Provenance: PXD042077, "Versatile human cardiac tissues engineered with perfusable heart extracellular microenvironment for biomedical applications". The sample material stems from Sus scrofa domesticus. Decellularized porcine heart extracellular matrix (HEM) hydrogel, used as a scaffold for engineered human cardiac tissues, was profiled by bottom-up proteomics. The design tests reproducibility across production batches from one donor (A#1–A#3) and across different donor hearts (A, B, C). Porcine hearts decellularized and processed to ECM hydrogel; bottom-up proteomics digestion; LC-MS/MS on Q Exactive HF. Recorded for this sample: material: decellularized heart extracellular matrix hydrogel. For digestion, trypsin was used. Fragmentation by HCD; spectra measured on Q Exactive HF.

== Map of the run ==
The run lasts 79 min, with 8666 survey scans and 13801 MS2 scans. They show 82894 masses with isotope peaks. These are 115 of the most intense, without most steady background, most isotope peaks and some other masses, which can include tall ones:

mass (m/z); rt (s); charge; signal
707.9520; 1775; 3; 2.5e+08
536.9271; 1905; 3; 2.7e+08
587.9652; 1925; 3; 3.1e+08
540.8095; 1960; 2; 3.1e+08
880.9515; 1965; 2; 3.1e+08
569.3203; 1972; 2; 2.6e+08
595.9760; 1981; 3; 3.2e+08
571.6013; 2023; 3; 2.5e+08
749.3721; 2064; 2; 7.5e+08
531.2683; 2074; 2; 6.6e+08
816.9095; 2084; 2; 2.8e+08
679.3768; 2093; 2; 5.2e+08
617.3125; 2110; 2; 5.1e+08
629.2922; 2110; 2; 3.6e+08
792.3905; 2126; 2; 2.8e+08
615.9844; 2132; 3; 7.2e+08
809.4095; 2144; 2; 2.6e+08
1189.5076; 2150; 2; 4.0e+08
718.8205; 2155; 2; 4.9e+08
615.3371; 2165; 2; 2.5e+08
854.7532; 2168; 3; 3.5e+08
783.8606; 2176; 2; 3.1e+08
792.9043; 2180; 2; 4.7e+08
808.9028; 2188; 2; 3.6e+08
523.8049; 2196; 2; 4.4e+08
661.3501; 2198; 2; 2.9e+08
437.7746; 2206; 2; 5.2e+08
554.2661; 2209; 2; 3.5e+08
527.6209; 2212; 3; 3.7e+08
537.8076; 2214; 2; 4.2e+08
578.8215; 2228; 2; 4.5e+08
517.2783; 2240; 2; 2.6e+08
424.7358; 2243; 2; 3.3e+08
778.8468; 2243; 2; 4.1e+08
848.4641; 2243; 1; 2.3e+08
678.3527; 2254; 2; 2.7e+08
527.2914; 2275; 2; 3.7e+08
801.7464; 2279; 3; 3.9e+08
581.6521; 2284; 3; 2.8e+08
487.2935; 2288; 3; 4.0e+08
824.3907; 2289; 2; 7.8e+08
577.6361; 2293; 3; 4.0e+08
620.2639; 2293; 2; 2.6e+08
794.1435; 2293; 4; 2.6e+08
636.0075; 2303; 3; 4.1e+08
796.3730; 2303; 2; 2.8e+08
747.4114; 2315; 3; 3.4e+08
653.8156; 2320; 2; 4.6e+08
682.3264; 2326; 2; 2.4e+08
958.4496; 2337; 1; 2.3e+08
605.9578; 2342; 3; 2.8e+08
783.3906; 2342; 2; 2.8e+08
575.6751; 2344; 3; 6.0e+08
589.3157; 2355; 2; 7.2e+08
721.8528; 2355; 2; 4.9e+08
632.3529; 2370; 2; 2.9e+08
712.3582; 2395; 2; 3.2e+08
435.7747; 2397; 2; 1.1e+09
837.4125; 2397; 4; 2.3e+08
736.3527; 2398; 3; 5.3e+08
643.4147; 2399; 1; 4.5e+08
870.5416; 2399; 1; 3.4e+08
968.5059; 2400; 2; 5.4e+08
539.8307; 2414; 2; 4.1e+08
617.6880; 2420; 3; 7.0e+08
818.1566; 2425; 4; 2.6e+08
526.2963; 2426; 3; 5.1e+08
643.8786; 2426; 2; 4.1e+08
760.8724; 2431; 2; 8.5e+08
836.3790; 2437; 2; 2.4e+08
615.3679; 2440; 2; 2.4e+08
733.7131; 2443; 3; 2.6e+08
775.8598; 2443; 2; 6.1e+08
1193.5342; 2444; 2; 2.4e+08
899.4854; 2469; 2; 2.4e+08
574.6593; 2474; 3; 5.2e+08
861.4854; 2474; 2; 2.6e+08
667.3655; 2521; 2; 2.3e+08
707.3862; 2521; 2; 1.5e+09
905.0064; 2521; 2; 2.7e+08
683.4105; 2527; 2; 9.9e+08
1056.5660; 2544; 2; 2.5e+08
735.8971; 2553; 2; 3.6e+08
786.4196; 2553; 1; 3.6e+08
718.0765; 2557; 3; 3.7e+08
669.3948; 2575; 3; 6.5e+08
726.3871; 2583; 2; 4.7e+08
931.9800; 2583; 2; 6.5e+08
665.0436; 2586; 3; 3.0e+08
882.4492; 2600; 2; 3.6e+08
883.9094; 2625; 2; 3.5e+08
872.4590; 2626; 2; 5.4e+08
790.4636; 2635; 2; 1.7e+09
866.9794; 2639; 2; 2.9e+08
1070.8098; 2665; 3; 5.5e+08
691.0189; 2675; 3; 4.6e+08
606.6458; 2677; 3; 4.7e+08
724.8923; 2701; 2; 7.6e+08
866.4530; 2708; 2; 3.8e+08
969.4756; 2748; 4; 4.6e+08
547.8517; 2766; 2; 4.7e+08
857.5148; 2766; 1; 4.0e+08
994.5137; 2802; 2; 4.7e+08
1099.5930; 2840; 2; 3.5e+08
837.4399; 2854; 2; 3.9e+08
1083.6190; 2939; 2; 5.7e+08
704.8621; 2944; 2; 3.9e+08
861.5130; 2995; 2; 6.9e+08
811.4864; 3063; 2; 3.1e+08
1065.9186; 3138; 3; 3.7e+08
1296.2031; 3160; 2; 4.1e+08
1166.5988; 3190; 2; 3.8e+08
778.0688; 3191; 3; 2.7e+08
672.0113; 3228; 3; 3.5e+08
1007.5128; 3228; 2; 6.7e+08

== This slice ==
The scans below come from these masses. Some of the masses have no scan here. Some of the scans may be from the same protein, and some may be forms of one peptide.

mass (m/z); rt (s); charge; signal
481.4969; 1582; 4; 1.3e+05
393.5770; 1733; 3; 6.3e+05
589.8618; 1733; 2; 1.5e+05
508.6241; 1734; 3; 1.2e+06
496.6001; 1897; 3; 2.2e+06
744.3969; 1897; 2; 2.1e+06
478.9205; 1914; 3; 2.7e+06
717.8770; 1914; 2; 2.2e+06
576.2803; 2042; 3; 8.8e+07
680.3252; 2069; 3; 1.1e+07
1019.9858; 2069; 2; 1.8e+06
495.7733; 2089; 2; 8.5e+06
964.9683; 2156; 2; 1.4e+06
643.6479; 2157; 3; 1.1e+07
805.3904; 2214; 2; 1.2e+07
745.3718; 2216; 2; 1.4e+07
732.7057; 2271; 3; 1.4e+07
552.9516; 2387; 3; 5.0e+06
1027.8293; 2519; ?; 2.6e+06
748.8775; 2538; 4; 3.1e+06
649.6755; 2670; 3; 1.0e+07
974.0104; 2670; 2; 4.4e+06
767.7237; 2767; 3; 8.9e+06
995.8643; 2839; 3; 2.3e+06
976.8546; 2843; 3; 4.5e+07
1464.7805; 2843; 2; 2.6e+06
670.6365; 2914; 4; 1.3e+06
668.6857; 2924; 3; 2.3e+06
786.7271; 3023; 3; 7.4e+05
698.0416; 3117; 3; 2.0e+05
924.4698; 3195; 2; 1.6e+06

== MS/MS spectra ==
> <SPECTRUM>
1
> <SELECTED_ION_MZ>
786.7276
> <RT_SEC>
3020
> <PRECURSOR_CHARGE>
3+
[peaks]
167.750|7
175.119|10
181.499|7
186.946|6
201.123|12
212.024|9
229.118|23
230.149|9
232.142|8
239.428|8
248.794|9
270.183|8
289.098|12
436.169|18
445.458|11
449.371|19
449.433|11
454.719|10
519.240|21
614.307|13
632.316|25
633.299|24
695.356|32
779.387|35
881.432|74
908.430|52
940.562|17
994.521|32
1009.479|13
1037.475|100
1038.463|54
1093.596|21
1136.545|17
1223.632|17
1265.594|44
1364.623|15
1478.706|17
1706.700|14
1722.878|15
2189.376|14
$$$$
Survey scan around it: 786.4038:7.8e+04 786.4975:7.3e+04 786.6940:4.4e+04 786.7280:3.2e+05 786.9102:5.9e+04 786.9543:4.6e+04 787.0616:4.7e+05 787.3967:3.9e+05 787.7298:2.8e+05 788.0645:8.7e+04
Peak labels: 201.123 int(EV-CO), 229.118 int(EV), 289.098 int(C[+57.0215]Q), 436.169 int(C[+57.0215]QF), 454.719 b7²⁺, 519.240 b8²⁺, 614.307 b5-H2O, 632.316 b5, 633.299 b10²⁺, 695.356 y5, 779.387 b6, 881.432 y6, 908.430 b7, 994.521 y7, 1009.479 a8, 1037.475 b8, 1093.596 y8, 1136.545 b9, 1265.594 b10
Peptide: [+57.0215]-RFPSSFEEVEVLWC[+57.0215]QFLK, probability 60%
From: Plectin (A0A480MMV1), if the peptide is right

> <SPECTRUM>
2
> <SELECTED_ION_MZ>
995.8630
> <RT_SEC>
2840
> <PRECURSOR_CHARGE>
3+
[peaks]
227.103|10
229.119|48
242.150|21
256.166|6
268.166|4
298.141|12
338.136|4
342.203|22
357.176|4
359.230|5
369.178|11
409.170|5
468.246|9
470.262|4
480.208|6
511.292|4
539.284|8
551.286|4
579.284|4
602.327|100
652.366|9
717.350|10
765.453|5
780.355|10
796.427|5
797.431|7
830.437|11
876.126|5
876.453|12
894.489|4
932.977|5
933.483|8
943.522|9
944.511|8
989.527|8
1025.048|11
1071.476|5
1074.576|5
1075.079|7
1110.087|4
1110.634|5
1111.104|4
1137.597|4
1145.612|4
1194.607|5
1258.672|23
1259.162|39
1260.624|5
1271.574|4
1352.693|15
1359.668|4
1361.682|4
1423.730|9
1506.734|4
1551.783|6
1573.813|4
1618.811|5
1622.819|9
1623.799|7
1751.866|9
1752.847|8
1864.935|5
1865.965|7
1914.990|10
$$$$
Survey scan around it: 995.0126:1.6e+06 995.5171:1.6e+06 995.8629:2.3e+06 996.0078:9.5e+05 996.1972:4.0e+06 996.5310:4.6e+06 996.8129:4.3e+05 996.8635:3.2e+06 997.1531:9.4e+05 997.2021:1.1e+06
Peak labels: 227.103 int(PE), 229.119 b2, 242.150 int(LQ), 298.141 int(PEA), 342.203 b3, 357.176 int(PATS), 369.178 int(PEAA), 468.246 int(LQPE), 470.262 b4, 539.284 int(PEAAVA), 602.327 y6, 717.350 y7, 830.437 y8, 876.453 y17²⁺, 932.977 y18²⁺, 933.483 y18²⁺ iso1, 943.522 y9, 989.527 y19²⁺, 1025.048 y20²⁺, 1074.576 y21²⁺, 1075.079 y21²⁺ iso1, 1110.087 y22²⁺, 1137.597 y10, 1145.612 y23²⁺, 1194.607 y11, 1258.672 y25²⁺, 1352.693 y13, 1423.730 y14, 1551.783 y15, 1622.819 y16, 1751.866 y17, 1864.935 y18
Peptide: DLLQPEAAVALLEAQAGTGH[+57.0215]IIDPATSAR, probability 90%
From: Plectin (A0A480MMV1)

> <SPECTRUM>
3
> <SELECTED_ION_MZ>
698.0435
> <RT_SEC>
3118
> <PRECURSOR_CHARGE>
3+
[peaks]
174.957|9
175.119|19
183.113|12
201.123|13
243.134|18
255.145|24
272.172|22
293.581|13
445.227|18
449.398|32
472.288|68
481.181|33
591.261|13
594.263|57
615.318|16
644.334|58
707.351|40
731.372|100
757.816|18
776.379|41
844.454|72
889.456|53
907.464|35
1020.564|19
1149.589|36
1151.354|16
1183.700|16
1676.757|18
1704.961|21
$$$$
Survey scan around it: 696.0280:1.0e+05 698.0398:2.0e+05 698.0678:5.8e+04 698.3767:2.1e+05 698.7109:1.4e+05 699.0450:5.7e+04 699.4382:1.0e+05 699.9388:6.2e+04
Peak labels: 175.119 y1, 183.113 int(IS-H2O), 201.123 int(IS), 243.134 int(LE), 255.145 y2-NH3, 272.172 y2, 445.227 b8-H2O²⁺, 472.288 y4, 481.181 b4, 594.263 b5, 644.334 y6, 707.351 b6, 731.372 y7, 844.454 y8, 889.456 b8-H2O, 907.464 b8, 1149.589 b10
Peptide: [+57.0215]-DGHNLISLLEVLSGDSLPR, probability 55% / DGH[+57.0215]NLISLLEVLSGDSLPR, probability 15%
From: Plectin (A0A480MMV1), if the peptide is right

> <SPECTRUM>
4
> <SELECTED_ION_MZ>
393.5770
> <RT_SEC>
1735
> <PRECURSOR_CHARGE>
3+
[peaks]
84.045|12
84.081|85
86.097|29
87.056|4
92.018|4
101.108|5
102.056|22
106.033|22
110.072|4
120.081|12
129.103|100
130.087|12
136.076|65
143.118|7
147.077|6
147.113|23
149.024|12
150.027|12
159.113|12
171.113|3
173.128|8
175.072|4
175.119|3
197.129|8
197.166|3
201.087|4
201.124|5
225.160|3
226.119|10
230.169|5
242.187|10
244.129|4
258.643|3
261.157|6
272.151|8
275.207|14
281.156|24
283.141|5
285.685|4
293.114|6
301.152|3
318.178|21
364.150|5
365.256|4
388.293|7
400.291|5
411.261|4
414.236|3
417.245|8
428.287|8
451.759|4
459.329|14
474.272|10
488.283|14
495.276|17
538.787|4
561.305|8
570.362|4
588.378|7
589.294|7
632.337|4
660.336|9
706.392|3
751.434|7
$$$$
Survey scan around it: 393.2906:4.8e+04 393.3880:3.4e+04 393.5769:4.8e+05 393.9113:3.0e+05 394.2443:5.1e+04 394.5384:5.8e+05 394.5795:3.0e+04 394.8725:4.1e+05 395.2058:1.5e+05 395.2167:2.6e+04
Peak labels: 84.045 imm E-H2O, 84.081 imm K-NH3, 86.097 imm L/I, 101.108 a1, 102.056 imm E, 129.103 y1-H2O, 130.087 y1-NH3, 136.076 imm Y, 147.113 y1, 225.160 b2-NH3, 230.169 y4²⁺, 242.187 b2, 275.207 y2, 285.685 y5-H2O²⁺, 364.150 int(YEA), 388.293 y3, 400.291 a4, 411.261 b4-NH3, 417.245 y7-NH3²⁺, 428.287 b4, 459.329 y4, 570.362 y5-H2O, 588.378 y5, 751.434 y6
Peptide: KLSVYEALKK, probability 99%
From: Plectin (A0A480MMV1)

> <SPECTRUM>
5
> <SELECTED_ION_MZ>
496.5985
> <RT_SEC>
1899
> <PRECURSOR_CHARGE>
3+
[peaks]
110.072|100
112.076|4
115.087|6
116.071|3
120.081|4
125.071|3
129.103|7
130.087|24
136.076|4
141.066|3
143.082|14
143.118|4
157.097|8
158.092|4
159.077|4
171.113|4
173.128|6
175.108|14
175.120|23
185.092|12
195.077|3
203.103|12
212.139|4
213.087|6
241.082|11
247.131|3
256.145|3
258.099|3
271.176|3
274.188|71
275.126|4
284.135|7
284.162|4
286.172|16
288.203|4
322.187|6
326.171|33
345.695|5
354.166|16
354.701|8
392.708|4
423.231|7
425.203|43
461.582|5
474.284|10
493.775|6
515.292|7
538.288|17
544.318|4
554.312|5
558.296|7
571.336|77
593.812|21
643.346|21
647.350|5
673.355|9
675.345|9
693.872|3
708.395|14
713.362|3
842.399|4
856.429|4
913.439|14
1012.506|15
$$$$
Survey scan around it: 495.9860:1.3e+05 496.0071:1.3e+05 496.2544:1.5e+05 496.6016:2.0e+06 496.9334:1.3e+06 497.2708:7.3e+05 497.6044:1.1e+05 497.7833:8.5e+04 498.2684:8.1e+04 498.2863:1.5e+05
Peak labels: 158.092 y1-NH3, 175.108 a2, 175.120 y1, 185.092 b2-H2O, 203.103 b2, 274.188 y2, 284.162 b3-H2O, 392.708 y6-H2O²⁺, 493.775 y8²⁺, 558.296 y9²⁺, 593.812 y10²⁺, 643.346 y11²⁺, 693.872 y12²⁺, 856.429 y7-NH3
Peptide: TTVAELAQREDVR, probability 99%
From: Plectin (A0A480MMV1)

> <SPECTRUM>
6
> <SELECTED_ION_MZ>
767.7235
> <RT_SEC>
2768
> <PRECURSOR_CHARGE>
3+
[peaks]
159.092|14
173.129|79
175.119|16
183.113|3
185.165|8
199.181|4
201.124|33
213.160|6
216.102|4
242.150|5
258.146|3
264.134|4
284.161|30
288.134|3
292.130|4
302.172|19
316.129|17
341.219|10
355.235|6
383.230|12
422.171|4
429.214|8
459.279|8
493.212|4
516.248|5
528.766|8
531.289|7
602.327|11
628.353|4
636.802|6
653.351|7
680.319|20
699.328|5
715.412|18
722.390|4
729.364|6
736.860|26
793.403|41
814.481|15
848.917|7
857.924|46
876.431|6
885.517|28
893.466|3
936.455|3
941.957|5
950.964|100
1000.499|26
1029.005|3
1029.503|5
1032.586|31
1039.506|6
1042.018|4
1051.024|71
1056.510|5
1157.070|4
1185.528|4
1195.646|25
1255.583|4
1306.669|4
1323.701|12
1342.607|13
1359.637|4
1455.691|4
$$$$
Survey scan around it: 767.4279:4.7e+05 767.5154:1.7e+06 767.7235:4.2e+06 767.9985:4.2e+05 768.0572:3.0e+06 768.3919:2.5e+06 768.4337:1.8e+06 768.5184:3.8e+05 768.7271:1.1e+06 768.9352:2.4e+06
Peak labels: 159.092 imm W, 173.129 a2, 175.119 y1, 183.113 b2-H2O, 201.124 b2, 284.161 b3-H2O, 288.134 int(WE-CO), 302.172 b3, 316.129 int(WE), 383.230 b4-H2O, 429.214 int(WEL), 459.279 y3, 516.248 int(TVWE), 528.766 y8²⁺, 636.802 y10²⁺, 680.319 y11²⁺, 729.364 y6-NH3, 736.860 y12²⁺, 793.403 y13²⁺, 848.917 y14-H2O²⁺, 857.924 y14²⁺, 876.431 y7-NH3, 893.466 y7, 941.957 y15-H2O²⁺, 950.964 y15²⁺, 1000.499 y16²⁺, 1039.506 y8-NH3, 1042.018 y17-H2O²⁺, 1051.024 y17²⁺, 1255.583 y10-NH3, 1342.607 y11-NH3, 1359.637 y11, 1455.691 y12-NH3
Peptide: TVTVWELISSEYFSAEQRR, probability 99%
From: Plectin (A0A480MMV1)
Likely interfering peptide: VIQYFAVIAAIGDR [z=2] - 213.160 b2, 341.219 b3, 531.289 y5, 602.327 y6, 715.412 y7, 722.390 b6, 814.481 y8, 885.517 y9, 1032.586 y10, 1195.646 y11, 1323.701 y12

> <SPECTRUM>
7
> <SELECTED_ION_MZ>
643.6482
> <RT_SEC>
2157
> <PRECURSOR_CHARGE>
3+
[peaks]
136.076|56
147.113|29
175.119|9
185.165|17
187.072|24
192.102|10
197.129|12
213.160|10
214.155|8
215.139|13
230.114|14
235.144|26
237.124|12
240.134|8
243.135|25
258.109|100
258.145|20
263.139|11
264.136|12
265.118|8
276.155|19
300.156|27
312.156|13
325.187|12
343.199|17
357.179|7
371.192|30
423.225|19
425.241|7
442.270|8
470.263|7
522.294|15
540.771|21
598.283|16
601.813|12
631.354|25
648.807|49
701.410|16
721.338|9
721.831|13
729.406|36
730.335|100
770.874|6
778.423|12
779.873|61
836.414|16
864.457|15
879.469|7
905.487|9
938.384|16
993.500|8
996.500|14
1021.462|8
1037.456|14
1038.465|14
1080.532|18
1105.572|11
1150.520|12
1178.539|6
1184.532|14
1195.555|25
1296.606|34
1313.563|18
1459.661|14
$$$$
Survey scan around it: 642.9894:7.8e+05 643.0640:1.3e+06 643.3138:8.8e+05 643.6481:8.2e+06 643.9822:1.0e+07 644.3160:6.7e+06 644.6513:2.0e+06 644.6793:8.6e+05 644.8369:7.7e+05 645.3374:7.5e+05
Peak labels: 136.076 imm Y, 147.113 y1, 185.165 int(LV-CO), 187.072 int(GE), 213.160 int(LV), 215.139 int(EL-CO), 230.114 a3, 235.144 int(VY-CO), 237.124 int(YT-CO), 243.135 int(EL), 258.109 b3, 258.145 y2-H2O, 263.139 int(VY), 265.118 int(YT), 276.155 y2, 300.156 int(GEL), 343.199 a4, 371.192 b4, 423.225 y3, 470.263 b5, 522.294 y4, 540.771 y9²⁺, 598.283 y10²⁺, 648.807 y11²⁺, 721.338 y12-H2O²⁺, 721.831 y12-NH3²⁺, 730.335 y12²⁺, 770.874 y13-H2O²⁺, 779.873 y13²⁺, 836.414 y14²⁺, 864.457 y7, 993.500 y8, 1080.532 y9, 1178.539 y10-NH3, 1195.555 y10, 1296.606 y11, 1459.661 y12
Peptide: AGELVYTDSEARDVFEK, probability 99%
From: Plectin (A0A480MMV1)

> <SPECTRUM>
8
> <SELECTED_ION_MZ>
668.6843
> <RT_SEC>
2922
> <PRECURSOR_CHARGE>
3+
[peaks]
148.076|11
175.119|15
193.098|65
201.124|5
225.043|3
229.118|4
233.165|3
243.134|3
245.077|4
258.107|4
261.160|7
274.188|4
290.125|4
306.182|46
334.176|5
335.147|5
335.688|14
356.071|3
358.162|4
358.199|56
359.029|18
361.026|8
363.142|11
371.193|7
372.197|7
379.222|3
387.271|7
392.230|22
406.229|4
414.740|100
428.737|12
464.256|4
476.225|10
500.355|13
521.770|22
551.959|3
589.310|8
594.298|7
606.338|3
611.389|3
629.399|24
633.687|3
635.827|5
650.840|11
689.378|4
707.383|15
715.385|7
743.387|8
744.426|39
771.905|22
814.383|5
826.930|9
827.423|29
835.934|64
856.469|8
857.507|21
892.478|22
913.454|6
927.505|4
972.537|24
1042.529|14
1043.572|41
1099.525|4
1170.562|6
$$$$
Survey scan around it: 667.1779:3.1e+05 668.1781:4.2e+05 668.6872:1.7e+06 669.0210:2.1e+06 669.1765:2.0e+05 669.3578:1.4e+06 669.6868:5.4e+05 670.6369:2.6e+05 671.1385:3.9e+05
Peak labels: 175.119 y1, 193.098 a1, 306.182 a2, 334.176 b2, 358.162 int(VEE), 371.193 int(LQE), 594.298 y9²⁺, 650.840 y10²⁺, 707.383 y11²⁺, 771.905 y12²⁺, 814.383 y6-NH3, 826.930 y13-H2O²⁺, 827.423 y13-NH3²⁺, 835.934 y13²⁺, 892.478 y14²⁺, 913.454 y7-NH3, 1099.525 y8-NH3, 1170.562 y9-NH3
Peptide: [+57.0215]-YLQELLAWVEENQRR, probability 80%
From: Plectin (A0A480MMV1), if the peptide is right

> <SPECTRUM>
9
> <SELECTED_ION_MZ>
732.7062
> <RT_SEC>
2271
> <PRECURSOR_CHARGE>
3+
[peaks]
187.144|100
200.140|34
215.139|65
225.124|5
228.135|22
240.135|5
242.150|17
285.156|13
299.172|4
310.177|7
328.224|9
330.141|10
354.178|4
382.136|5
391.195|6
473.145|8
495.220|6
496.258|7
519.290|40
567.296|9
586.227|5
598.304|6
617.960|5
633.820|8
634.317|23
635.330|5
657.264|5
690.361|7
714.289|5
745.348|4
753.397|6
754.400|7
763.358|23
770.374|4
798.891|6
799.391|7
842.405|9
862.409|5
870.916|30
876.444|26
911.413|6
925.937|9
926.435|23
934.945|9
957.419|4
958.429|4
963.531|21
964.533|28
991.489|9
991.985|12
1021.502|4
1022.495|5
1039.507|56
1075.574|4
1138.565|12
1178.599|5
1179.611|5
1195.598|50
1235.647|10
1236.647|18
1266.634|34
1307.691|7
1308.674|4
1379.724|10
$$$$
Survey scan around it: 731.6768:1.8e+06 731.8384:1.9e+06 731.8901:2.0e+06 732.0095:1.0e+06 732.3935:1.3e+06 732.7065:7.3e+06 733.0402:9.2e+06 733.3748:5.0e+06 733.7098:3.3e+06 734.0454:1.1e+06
Peak labels: 187.144 a2, 215.139 b2, 228.135 int(AGV), 242.150 int(LQ), 299.172 int(LQG), 328.224 b3, 330.141 int(QGSG), 519.290 y4, 598.304 y10²⁺, 633.820 y11²⁺, 634.317 y5, 690.361 y12²⁺, 745.348 y6-H2O, 763.358 y6, 770.374 y13²⁺, 798.891 y14²⁺, 799.391 y14²⁺ iso1, 842.405 y15²⁺, 862.409 y16-NH3²⁺, 870.916 y16²⁺, 876.444 y7, 925.937 y17-H2O²⁺, 926.435 y17-NH3²⁺, 934.945 y17²⁺, 991.489 y18²⁺, 991.985 y18²⁺ iso1, 1021.502 y8-H2O, 1039.507 y8, 1195.598 y10, 1266.634 y11, 1379.724 y12
Peptide: TLLQGSGC[+57.0215]LAGVYLEDSREK, probability 99%
From: Plectin (A0A480MMV1)

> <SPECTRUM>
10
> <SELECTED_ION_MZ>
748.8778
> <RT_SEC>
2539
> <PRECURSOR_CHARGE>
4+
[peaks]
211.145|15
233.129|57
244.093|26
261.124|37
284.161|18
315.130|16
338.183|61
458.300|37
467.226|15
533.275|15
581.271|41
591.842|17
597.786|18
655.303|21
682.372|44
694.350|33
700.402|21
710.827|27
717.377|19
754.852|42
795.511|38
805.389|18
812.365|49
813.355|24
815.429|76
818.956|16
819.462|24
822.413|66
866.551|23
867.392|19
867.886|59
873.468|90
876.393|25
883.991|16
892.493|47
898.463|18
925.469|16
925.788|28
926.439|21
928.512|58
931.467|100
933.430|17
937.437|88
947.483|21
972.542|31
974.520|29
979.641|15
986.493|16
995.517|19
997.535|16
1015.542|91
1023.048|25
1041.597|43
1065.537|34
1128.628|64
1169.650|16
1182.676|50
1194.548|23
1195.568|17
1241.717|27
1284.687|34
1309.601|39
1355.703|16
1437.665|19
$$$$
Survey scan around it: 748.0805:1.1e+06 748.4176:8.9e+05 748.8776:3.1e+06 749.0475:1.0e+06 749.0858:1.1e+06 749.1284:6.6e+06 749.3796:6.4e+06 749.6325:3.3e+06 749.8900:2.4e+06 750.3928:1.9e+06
Peak labels: 244.093 int(QD), 284.161 b3-H2O, 315.130 int(QDA), 338.183 y2, 467.226 y3, 533.275 y8²⁺, 581.271 y4, 597.786 y9²⁺, 655.303 y10²⁺, 694.350 y5, 710.827 y11-NH3²⁺, 754.852 y12²⁺, 805.389 y6-NH3, 812.365 y13²⁺, 822.413 y6, 867.392 y14-H2O²⁺, 867.886 y14-NH3²⁺, 876.393 y14²⁺, 931.467 y23³⁺, 937.437 y7, 997.535 b9-H2O, 1015.542 b9, 1065.537 y8, 1128.628 b10, 1241.717 b11, 1309.601 y10, 1437.665 y11
Peptide: SITVTRLEDLLQDAQDEKDQLNEYR, probability 99%
From: Plectin (A0A480MMV1)

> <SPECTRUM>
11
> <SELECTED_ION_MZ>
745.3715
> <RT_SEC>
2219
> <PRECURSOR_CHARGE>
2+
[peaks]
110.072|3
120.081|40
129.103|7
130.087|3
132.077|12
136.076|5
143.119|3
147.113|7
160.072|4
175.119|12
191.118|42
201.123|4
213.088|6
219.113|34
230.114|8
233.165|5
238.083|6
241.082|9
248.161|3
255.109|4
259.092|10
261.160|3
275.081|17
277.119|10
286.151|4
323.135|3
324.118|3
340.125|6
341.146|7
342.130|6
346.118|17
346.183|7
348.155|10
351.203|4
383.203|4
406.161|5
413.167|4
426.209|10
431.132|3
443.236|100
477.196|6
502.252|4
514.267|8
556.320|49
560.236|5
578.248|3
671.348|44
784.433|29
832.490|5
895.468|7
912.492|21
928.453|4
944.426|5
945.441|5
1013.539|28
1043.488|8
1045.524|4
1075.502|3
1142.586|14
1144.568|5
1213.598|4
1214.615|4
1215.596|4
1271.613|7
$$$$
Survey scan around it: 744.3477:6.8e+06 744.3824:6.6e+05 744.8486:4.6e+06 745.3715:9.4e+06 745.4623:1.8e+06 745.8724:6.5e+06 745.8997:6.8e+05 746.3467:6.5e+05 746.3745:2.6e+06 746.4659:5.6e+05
Peak labels: 120.081 imm F, 175.119 y1, 191.118 a2, 219.113 b2, 230.114 int(TQ), 241.082 int(EE-H2O), 259.092 int(EE), 277.119 int(FE), 346.183 y4, 348.155 b3, 406.161 int(FEE), 426.209 y5-NH3, 443.236 y5, 477.196 b4, 556.320 y6, 560.236 b5-H2O, 578.248 b5, 671.348 y7, 784.433 y8, 895.468 y9-NH3, 912.492 y9, 1013.539 y10, 1142.586 y11, 1144.568 b10, 1271.613 y12
Peptide: AFEETQIDIPGGGR, probability 99%
From: Plectin (A0A480MMV1)

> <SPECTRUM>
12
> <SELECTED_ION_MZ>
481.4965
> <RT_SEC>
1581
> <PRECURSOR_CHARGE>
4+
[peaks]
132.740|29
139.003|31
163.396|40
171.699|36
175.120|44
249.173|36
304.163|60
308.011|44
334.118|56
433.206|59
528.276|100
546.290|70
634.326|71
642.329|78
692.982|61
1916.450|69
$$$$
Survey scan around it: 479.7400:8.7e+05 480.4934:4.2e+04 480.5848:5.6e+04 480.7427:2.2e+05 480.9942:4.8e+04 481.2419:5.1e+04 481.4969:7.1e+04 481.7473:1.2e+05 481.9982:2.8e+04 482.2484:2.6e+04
Peak labels: 175.120 y1, 304.163 y2, 433.206 y3, 528.276 b4, 546.290 y4, 634.326 y11²⁺
Peptide: RLEEQAAQHKADIEER, probability 90%
From: Plectin (A0A480MMV1)

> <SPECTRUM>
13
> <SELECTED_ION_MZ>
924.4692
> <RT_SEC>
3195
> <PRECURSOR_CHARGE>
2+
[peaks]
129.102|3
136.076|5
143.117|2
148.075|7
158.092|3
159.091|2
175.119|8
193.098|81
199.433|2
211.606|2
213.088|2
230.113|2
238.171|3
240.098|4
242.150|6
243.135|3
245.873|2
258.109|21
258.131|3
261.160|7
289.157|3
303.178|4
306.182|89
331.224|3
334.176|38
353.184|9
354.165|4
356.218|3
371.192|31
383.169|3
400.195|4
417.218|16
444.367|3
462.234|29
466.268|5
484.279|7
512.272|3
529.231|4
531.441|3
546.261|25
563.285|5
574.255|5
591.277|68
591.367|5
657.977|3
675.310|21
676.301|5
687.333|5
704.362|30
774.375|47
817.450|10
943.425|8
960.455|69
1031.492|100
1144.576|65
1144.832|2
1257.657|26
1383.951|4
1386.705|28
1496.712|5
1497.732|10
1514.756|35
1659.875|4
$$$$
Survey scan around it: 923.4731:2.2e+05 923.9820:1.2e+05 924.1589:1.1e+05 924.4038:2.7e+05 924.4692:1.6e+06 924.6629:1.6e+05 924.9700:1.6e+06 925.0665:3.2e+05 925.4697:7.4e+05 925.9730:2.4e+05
Peak labels: 136.076 imm Y, 158.092 y1-NH3, 159.091 imm W, 175.119 y1, 193.098 a1, 230.113 int(QE-CO), 240.098 int(QE-H2O), 242.150 int(LQ), 243.135 int(EL), 258.109 int(QE), 303.178 y2, 306.182 a2, 334.176 b2, 353.184 int(LQE-H2O), 356.218 int(ELL), 371.192 int(LQE), 400.195 y3-NH3, 417.218 y3, 462.234 b3, 484.279 int(LQEL), 529.231 y4-NH3, 546.261 y4, 563.285 a4, 574.255 b4-NH3, 591.277 b4, 675.310 y5, 687.333 b5-NH3, 704.362 b5, 774.375 y6, 817.450 b6, 943.425 y7-NH3, 960.455 y7, 1031.492 y8, 1144.576 y9, 1257.657 y10, 1386.705 y11, 1497.732 y12-NH3, 1514.756 y12
Peptide: [+57.0215]-YLQELLAWVEENQR, probability 55%
From: Plectin (A0A480MMV1), if the peptide is right

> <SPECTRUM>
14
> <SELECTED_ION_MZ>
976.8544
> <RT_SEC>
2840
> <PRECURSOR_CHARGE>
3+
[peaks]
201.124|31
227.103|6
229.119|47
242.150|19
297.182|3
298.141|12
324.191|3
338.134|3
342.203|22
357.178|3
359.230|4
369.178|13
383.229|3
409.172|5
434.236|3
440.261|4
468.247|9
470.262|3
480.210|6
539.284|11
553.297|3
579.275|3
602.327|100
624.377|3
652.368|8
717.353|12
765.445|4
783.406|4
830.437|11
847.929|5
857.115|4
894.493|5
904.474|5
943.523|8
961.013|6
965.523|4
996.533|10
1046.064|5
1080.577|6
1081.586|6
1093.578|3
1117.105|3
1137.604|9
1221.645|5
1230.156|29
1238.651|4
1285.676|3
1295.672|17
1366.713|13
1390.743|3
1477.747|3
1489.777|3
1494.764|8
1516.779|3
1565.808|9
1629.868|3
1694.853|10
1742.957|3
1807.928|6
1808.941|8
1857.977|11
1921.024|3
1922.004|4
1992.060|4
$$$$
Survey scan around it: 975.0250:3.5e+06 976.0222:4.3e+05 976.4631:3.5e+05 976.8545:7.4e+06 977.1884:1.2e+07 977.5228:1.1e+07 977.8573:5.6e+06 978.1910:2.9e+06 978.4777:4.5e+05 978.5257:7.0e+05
Compared with scan 2, this peptide measures about 57.03 Da lighter. The peaks in common include scan 2's b2, b3, b4, y6, y7, y8 and y9. Moved by the same mass: that scan's y10 to 1080.577, y11 to 1137.604, y13 to 1295.672, y14 to 1366.713, y15 to 1494.764.
Peak labels: 201.124 a2, 227.103 int(PE), 229.119 b2, 242.150 int(LQ), 298.141 int(PEA), 324.191 b3-H2O, 342.203 b3, 357.178 int(PATS), 369.178 int(PEAA), 434.236 y4, 468.247 int(LQPE), 470.262 b4, 539.284 int(PEAAVA), 602.327 y6, 717.353 y7, 783.406 y16²⁺, 830.437 y8, 847.929 y17²⁺, 904.474 y18²⁺, 943.523 y9, 961.013 y19²⁺, 996.533 y20²⁺, 1046.064 y21²⁺, 1080.577 y10, 1081.586 y22²⁺, 1117.105 y23²⁺, 1137.604 y11, 1230.156 y25²⁺, 1238.651 y12, 1285.676 y26-NH3²⁺, 1295.672 y13, 1366.713 y14, 1477.747 y15-NH3, 1494.764 y15, 1565.808 y16, 1694.853 y17, 1807.928 y18, 1808.941 y18 iso1, 1921.024 y19, 1992.060 y20
Peptide: DLLQPEAAVALLEAQAGTGHIIDPATSAR, probability 99%
From: Plectin (A0A480MMV1)

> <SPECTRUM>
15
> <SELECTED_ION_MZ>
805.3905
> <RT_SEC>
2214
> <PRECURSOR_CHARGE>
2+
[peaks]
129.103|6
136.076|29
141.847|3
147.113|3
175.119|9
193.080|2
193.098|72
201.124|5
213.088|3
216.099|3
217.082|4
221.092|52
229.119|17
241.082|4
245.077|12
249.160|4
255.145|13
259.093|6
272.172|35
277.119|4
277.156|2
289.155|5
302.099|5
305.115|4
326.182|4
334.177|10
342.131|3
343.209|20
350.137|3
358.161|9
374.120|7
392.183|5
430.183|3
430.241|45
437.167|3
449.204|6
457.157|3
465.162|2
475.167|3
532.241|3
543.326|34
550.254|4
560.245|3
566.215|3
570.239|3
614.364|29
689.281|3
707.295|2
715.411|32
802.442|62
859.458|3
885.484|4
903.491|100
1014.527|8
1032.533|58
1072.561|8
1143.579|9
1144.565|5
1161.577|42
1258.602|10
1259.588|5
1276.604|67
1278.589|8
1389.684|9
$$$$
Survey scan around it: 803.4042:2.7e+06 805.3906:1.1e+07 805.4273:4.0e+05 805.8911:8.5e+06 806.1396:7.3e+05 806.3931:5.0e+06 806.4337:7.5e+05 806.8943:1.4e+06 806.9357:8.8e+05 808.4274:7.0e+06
Peak labels: 136.076 imm Y, 175.119 y1, 193.098 a2, 201.124 int(LS), 217.082 int(DE-CO), 221.092 b2, 229.119 int(LD), 241.082 int(EE-H2O), 245.077 int(DE), 249.160 int(YL-CO), 255.145 y2-NH3, 259.093 int(EE), 272.172 y2, 277.156 int(YL), 326.182 y3-NH3, 334.177 b3, 343.209 y3, 358.161 int(LDE), 374.120 int(DEE), 392.183 int(YLD), 430.241 y4, 449.204 b4, 475.167 int(DEET), 543.326 y5, 614.364 y6, 689.281 b6-H2O, 707.295 b6, 715.411 y7, 802.442 y8, 885.484 y9-H2O, 903.491 y9, 1014.527 y10-H2O, 1032.533 y10, 1161.577 y11, 1258.602 y12-H2O, 1259.588 y12-NH3, 1276.604 y12, 1389.684 y13
Peptide: GYLDEETSTALSAPR, probability 99%
From: Plectin (A0A480MMV1)

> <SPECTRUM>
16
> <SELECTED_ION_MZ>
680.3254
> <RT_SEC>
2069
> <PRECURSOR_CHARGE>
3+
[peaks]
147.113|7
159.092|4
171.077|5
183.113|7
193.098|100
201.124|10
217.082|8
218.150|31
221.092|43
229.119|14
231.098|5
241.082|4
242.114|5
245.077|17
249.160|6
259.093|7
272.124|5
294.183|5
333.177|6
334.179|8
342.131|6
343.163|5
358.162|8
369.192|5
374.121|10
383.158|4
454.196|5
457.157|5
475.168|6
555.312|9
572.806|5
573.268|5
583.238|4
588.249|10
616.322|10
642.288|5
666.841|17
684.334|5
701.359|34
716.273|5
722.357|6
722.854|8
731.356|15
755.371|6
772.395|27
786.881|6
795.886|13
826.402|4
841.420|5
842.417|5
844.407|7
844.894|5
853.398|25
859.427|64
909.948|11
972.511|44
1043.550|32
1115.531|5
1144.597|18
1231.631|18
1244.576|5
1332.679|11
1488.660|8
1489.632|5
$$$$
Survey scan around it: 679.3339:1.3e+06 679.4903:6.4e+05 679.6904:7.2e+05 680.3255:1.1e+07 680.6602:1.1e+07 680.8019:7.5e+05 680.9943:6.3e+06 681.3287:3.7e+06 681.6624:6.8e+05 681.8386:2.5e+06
Against scan 15, the neutral mass is about 429.19 Da heavier. Shared peaks include that scan's b2 and b3. Moved by the same mass: scan 15's y2 to 701.359 (y6 here), y3 to 772.395 (y7 here), y4 to 859.427 (y8 here), y5 to 972.511 (y9 here), y6 to 1043.550 (y10 here).
Peak labels: 147.113 y1, 193.098 a2, 201.124 y2-NH3, 217.082 int(DE-CO), 218.150 y2, 221.092 b2, 229.119 int(LD), 231.098 int(ET), 241.082 int(EE-H2O), 245.077 int(DE), 259.093 int(EE), 333.177 y3, 334.179 b3, 358.162 int(LDE), 369.192 int(PRD), 374.121 int(DEE), 475.168 int(DEET), 572.806 y11²⁺, 616.322 y12²⁺, 666.841 y13²⁺, 684.334 y6-NH3, 701.359 y6, 722.357 y14-H2O²⁺, 722.854 y14-NH3²⁺, 755.371 y7-NH3, 772.395 y7, 786.881 y15-H2O²⁺, 795.886 y15²⁺, 841.420 y8-H2O, 842.417 y8-H2O iso1, 844.894 b16-H2O²⁺, 853.398 y16²⁺, 859.427 y8, 909.948 y17²⁺, 972.511 y9, 1043.550 y10, 1144.597 y11, 1231.631 y12, 1332.679 y13
Peptide: GYLDEETSTALSAPRDDAK, probability 99%
From: Plectin (A0A480MMV1)

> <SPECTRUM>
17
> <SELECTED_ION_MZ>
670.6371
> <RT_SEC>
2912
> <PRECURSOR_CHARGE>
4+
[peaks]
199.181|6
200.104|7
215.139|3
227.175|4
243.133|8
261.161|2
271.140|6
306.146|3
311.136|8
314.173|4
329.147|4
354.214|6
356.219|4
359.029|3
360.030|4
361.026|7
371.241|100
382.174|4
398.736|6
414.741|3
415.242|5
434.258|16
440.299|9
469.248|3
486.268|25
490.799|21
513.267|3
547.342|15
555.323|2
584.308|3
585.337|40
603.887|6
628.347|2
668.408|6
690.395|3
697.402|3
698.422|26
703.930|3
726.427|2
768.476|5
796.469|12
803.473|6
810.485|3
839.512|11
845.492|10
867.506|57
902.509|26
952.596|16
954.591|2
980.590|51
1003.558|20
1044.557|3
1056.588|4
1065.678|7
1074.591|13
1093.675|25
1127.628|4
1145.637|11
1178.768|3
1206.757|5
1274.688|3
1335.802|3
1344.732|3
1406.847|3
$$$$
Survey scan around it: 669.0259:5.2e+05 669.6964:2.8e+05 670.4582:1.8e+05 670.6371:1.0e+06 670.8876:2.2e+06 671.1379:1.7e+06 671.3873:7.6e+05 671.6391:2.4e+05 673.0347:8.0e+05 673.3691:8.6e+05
Peak labels: 199.181 int(LL-CO), 200.104 int(AQ), 215.139 int(LE-CO), 227.175 int(LL), 243.133 int(LE), 261.161 int(FL), 271.140 int(AQA), 306.146 int(TGF), 311.136 int(EAQ-H2O), 314.173 int(LEA), 329.147 int(EAQ), 354.214 y3-NH3, 356.219 int(LLE), 371.241 y3, 398.736 b8²⁺, 434.258 b9²⁺, 440.299 b4, 486.268 y4, 490.799 b10²⁺, 547.342 b11²⁺, 585.337 y5, 603.887 b12²⁺, 628.347 y12-H2O²⁺, 668.408 b13²⁺, 698.422 y6, 703.930 b14²⁺, 768.476 a8, 796.469 b8, 803.473 b16²⁺, 839.512 a9, 845.492 y7, 867.506 b9, 902.509 y8, 952.596 a10, 980.590 b10, 1003.558 y9, 1056.588 y10-H2O, 1065.678 a11, 1074.591 y10, 1093.675 b11, 1127.628 y11-H2O, 1145.637 y11, 1178.768 a12, 1206.757 b12, 1335.802 b13, 1344.732 y13, 1406.847 b14
Peptide: GLLRPSTAALLLEAQAATGFLVDPVR, probability 99%
From: Plectin (A0A480MMV1)

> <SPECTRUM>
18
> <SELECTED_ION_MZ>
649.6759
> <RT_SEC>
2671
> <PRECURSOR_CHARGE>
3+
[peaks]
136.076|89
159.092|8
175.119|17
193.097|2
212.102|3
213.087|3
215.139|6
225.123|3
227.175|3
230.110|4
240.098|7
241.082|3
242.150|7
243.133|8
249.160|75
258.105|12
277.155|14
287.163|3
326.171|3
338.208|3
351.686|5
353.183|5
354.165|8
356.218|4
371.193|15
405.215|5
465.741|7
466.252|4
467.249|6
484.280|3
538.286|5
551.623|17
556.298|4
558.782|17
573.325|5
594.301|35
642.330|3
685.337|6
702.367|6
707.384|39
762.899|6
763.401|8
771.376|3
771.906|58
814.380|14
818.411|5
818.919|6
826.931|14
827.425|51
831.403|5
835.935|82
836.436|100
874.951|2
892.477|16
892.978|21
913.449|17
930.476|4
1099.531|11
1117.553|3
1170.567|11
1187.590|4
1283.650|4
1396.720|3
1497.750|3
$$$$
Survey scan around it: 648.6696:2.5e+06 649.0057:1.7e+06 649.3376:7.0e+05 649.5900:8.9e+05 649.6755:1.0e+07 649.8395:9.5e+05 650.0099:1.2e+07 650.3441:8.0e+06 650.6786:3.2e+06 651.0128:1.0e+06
Peak labels: 136.076 imm Y, 159.092 imm W, 175.119 y1, 215.139 int(EL-CO), 225.123 int(EL-H2O), 227.175 int(LL), 242.150 int(LQ), 243.133 int(EL), 249.160 a2, 277.155 b2, 287.163 y4²⁺, 338.208 int(ELL-H2O), 351.686 y5²⁺, 353.183 int(LQE-H2O), 356.218 int(ELL), 371.193 int(LQE), 405.215 b3, 465.741 y7²⁺, 484.280 int(LQEL), 556.298 y4-NH3, 558.782 y8²⁺, 573.325 y4, 594.301 y9²⁺, 642.330 y10-NH3²⁺, 685.337 y5-NH3, 702.367 y5, 707.384 y11²⁺, 762.899 y12-H2O²⁺, 763.401 y12-H2O²⁺ iso1, 771.906 y12²⁺, 814.380 y6-NH3, 826.931 y13-H2O²⁺, 827.425 y13-NH3²⁺, 831.403 y6, 835.935 y13²⁺, 836.436 y13²⁺ iso1, 892.477 y14²⁺, 892.978 y14²⁺ iso1, 913.449 y7-NH3, 930.476 y7, 1099.531 y8-NH3, 1170.567 y9-NH3, 1187.590 y9, 1283.650 y10-NH3
Peptide: YLQELLAWVEENQRR, probability 99%
From: Plectin (A0A480MMV1)

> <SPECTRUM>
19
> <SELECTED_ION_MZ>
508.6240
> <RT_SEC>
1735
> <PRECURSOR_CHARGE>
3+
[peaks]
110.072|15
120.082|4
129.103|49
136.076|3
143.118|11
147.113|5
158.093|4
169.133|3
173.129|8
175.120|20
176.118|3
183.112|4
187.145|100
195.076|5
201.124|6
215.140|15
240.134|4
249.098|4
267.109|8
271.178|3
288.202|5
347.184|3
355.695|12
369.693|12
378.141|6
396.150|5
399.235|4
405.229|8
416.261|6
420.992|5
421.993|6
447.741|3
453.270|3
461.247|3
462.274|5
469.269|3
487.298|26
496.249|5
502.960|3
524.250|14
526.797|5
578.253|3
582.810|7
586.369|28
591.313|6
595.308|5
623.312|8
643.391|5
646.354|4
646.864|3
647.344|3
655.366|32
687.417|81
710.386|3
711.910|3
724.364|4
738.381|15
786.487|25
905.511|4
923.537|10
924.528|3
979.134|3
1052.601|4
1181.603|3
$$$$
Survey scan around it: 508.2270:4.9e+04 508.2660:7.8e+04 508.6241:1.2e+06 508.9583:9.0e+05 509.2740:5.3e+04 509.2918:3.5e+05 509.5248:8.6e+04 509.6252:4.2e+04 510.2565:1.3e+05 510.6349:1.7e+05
Peak labels: 110.072 imm H, 158.093 y1-NH3, 173.129 int(VT-CO), 175.120 y1, 183.112 int(VT-H2O), 187.145 a2, 201.124 int(VT), 215.140 b2, 249.098 int(EH-H2O), 267.109 int(EH), 271.178 y2-NH3, 288.202 y2, 369.693 b6²⁺, 378.141 int(EEH-H2O), 396.150 int(EEH), 399.235 y3-NH3, 416.261 y3, 453.270 y8-H2O²⁺, 462.274 y8²⁺, 487.298 y4, 524.250 int(KEEH), 526.797 y9²⁺, 582.810 y10-NH3²⁺, 586.369 y5, 591.313 y10²⁺, 646.354 y11-H2O²⁺, 655.366 y11²⁺, 687.417 y6, 710.386 a6, 711.910 y12²⁺, 738.381 b6, 786.487 y7, 923.537 y8, 1052.601 y9
Peptide: TLKEEHVTVAQLR, probability 99%
From: Plectin (A0A480MMV1)

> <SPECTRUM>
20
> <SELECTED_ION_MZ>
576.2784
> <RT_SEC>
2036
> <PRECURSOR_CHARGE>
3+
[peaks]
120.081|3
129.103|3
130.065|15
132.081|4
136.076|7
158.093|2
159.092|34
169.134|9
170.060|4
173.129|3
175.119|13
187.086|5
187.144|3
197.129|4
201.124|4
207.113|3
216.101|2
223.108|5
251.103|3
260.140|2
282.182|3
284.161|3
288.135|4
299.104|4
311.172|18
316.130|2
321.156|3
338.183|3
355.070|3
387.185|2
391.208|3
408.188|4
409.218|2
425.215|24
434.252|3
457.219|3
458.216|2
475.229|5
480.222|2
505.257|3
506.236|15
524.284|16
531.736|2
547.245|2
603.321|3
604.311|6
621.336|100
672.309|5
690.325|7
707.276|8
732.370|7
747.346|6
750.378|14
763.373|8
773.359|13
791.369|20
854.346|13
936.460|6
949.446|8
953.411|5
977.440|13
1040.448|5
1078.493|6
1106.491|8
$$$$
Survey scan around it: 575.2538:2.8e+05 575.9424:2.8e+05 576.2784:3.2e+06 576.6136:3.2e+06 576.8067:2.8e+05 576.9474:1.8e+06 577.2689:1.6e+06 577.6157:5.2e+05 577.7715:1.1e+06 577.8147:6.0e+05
Peak labels: 136.076 imm Y, 158.093 y1-NH3, 159.092 imm W, 169.134 int(PV-CO), 175.119 y1, 197.129 int(PV), 207.113 a2, 223.108 int(SY-CO), 251.103 int(SY), 260.140 int(TW-CO), 284.161 int(PVS), 288.135 int(TW), 311.172 y5²⁺, 316.130 int(WE), 321.156 y2-NH3, 338.183 y2, 387.185 b7-H2O²⁺, 391.208 b3, 408.188 y3-NH3, 425.215 y3, 480.222 b8-H2O²⁺, 506.236 b4, 524.284 y4, 603.321 y5-H2O, 604.311 y5-NH3, 621.336 y5, 672.309 b6-H2O, 690.325 b6, 732.370 y6-H2O, 750.378 y6, 763.373 a7, 773.359 b7-H2O, 791.369 b7, 936.460 y7, 977.440 b8, 1078.493 a9, 1106.491 b9
Peptide: AYRDPSTWEPVSYR, probability 99%
From: Plectin (A0A480MMV1)

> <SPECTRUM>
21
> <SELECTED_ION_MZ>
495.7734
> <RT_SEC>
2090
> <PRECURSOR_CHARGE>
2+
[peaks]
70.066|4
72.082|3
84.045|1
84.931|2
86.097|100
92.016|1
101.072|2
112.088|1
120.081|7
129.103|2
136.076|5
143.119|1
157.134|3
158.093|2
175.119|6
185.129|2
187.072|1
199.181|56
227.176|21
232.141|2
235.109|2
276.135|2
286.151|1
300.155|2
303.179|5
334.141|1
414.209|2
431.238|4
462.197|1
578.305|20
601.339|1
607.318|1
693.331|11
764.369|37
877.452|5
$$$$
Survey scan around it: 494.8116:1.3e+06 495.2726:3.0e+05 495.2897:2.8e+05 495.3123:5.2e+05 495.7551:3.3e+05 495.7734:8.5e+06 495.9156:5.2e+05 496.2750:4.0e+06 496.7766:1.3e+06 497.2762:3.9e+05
Peak labels: 84.045 imm Q-NH3, 86.097 imm L/I, 101.072 imm Q, 112.088 imm R-NH3, 120.081 imm F, 157.134 int(LA-CO), 158.093 y1-NH3, 175.119 y1, 185.129 int(LA), 187.072 int(AD), 199.181 a2, 227.176 b2, 232.141 y2, 276.135 int(FQ), 286.151 y3-NH3, 300.155 int(LAD), 303.179 y3, 334.141 int(ADF), 414.209 y4-NH3, 431.238 y4, 462.197 int(ADFQ), 578.305 y5, 693.331 y6, 764.369 y7, 877.452 y8
Peptide: LLADFQAGR, probability 99%
From: Plectin (A0A480MMV1)

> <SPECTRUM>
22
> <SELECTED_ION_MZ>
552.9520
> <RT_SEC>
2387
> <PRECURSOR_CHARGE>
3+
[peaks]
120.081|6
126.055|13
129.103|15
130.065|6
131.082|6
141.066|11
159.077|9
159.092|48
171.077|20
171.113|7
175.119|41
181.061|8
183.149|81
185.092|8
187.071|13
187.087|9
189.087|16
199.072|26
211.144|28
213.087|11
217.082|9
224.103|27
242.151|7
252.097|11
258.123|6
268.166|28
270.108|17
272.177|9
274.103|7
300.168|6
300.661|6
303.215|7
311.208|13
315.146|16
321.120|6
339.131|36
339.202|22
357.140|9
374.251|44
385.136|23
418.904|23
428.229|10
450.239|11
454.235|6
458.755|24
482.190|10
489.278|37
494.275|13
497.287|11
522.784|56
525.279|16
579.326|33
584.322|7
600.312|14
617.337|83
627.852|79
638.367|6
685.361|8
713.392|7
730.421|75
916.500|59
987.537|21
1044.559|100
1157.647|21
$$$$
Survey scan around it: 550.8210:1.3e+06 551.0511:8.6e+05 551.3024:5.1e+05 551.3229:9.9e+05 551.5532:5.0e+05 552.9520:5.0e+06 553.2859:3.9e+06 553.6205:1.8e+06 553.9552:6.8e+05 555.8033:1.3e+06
Peak labels: 131.082 int(SA-CO), 141.066 int(SA-H2O), 159.077 int(SA), 159.092 imm W, 171.113 int(LG), 175.119 y1, 183.149 int(PL-CO), 185.092 int(DP-CO), 187.071 int(AD), 189.087 a2, 199.072 b2-H2O, 211.144 int(PL), 213.087 int(DP), 217.082 b2, 242.151 int(LQ), 258.123 int(AW), 268.166 int(PLG), 270.108 b3-H2O, 274.103 int(SAD), 300.168 y5-H2O²⁺, 300.661 y5-NH3²⁺, 303.215 y2, 315.146 int(GAW), 339.202 int(PLGA), 374.251 y3, 385.136 b4-H2O, 428.229 int(WLQ), 450.239 y7-NH3²⁺, 458.755 y7²⁺, 482.190 b5-H2O, 489.278 y4, 494.275 y8²⁺, 522.784 y9²⁺, 525.279 int(PLGAW), 579.326 y10²⁺, 600.312 y5-NH3, 617.337 y5, 627.852 y11²⁺, 638.367 int(PLGAWL), 685.361 y12²⁺, 713.392 y6-NH3, 730.421 y6, 916.500 y7, 987.537 y8, 1044.559 y9, 1157.647 y10
Peptide: ESADPLGAWLQDAKR, probability 99%
From: Plectin (A0A480MMV1)

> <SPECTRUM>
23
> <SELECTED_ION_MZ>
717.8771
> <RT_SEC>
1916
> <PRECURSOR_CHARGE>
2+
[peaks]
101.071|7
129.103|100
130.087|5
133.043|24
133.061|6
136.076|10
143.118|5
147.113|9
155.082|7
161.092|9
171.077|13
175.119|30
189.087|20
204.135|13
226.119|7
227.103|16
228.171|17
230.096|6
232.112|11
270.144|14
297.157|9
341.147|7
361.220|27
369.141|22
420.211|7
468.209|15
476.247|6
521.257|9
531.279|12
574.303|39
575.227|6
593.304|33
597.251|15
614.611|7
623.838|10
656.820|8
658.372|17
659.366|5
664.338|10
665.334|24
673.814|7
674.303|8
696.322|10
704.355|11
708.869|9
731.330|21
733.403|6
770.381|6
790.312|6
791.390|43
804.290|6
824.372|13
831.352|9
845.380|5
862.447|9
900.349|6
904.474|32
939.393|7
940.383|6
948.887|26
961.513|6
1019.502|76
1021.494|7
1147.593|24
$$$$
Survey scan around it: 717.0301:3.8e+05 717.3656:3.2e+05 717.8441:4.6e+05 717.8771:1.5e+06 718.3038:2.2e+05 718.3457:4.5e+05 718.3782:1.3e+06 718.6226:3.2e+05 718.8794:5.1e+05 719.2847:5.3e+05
Peak labels: 161.092 a2, 171.077 b2-H2O, 175.119 y1, 189.087 b2, 270.144 b3-H2O, 361.220 y3, 476.247 y4, 531.279 b5, 574.303 y10²⁺, 623.838 y11²⁺, 704.355 y6, 708.869 prec-H2O²⁺, 791.390 y7, 904.474 y8, 1019.502 y9, 1147.593 y10
Peptide: TSVKDLSEVDSVR, probability 99%
From: Plectin (A0A480MMV1)

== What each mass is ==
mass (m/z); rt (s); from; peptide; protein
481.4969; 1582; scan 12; RLEEQAAQHKADIEER; Plectin (A0A480MMV1)
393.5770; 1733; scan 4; KLSVYEALKK; Plectin (A0A480MMV1)
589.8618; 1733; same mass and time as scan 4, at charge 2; KLSVYEALKK; Plectin (A0A480MMV1)
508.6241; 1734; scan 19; TLKEEHVTVAQLR; Plectin (A0A480MMV1)
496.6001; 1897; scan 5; TTVAELAQREDVR; Plectin (A0A480MMV1)
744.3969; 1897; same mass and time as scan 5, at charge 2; TTVAELAQREDVR; Plectin (A0A480MMV1)
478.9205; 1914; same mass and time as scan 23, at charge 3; TSVKDLSEVDSVR; Plectin (A0A480MMV1)
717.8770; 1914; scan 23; TSVKDLSEVDSVR; Plectin (A0A480MMV1)
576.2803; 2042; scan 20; AYRDPSTWEPVSYR; Plectin (A0A480MMV1)
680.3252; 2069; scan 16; GYLDEETSTALSAPRDDAK; Plectin (A0A480MMV1)
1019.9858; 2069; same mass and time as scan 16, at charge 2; GYLDEETSTALSAPRDDAK; Plectin (A0A480MMV1)
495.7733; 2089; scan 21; LLADFQAGR; Plectin (A0A480MMV1)
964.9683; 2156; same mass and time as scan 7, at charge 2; AGELVYTDSEARDVFEK; Plectin (A0A480MMV1)
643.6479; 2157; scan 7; AGELVYTDSEARDVFEK; Plectin (A0A480MMV1)
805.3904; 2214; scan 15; GYLDEETSTALSAPR; Plectin (A0A480MMV1)
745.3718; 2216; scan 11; AFEETQIDIPGGGR; Plectin (A0A480MMV1)
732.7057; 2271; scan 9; TLLQGSGC[+57.0215]LAGVYLEDSREK; Plectin (A0A480MMV1)
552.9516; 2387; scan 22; ESADPLGAWLQDAKR; Plectin (A0A480MMV1)
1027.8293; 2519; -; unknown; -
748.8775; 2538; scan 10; SITVTRLEDLLQDAQDEKDQLNEYR; Plectin (A0A480MMV1)
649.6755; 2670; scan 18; YLQELLAWVEENQRR; Plectin (A0A480MMV1)
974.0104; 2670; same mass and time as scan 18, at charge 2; YLQELLAWVEENQRR; Plectin (A0A480MMV1)
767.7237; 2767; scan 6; TVTVWELISSEYFSAEQRR; Plectin (A0A480MMV1)
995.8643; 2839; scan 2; DLLQPEAAVALLEAQAGTGH[+57.0215]IIDPATSAR; Plectin (A0A480MMV1)
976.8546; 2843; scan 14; DLLQPEAAVALLEAQAGTGHIIDPATSAR; Plectin (A0A480MMV1)
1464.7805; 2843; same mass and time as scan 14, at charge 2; DLLQPEAAVALLEAQAGTGHIIDPATSAR; Plectin (A0A480MMV1)
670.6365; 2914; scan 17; GLLRPSTAALLLEAQAATGFLVDPVR; Plectin (A0A480MMV1)
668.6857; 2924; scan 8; [+57.0215]-YLQELLAWVEENQRR (uncertain); Plectin (A0A480MMV1), if the peptide is right
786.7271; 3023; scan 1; [+57.0215]-RFPSSFEEVEVLWC[+57.0215]QFLK (uncertain); Plectin (A0A480MMV1), if the peptide is right
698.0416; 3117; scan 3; [+57.0215]-DGHNLISLLEVLSGDSLPR (uncertain); Plectin (A0A480MMV1), if the peptide is right
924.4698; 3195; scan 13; [+57.0215]-YLQELLAWVEENQR (uncertain); Plectin (A0A480MMV1), if the peptide is right

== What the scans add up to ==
- Scans 2, 4, 5, 6, 7, 9, 10, 11, 12, 14, 15, 16, 17, 18, 19, 20, 21, 22 and 23: 18 peptides of Plectin (A0A480MMV1). These scans cover residues 535-549, 765-789, 1225-1239, 1606-1618, 1890-1905, 2688-2700, 2902-2918, 3048-3086, 3172-3204, 3261-3279, 3347-3379, 3389-3414, 3577-3590 and 3615-3623 of its 4558 residues. Scans 1, 3, 8 and 13 may belong here too.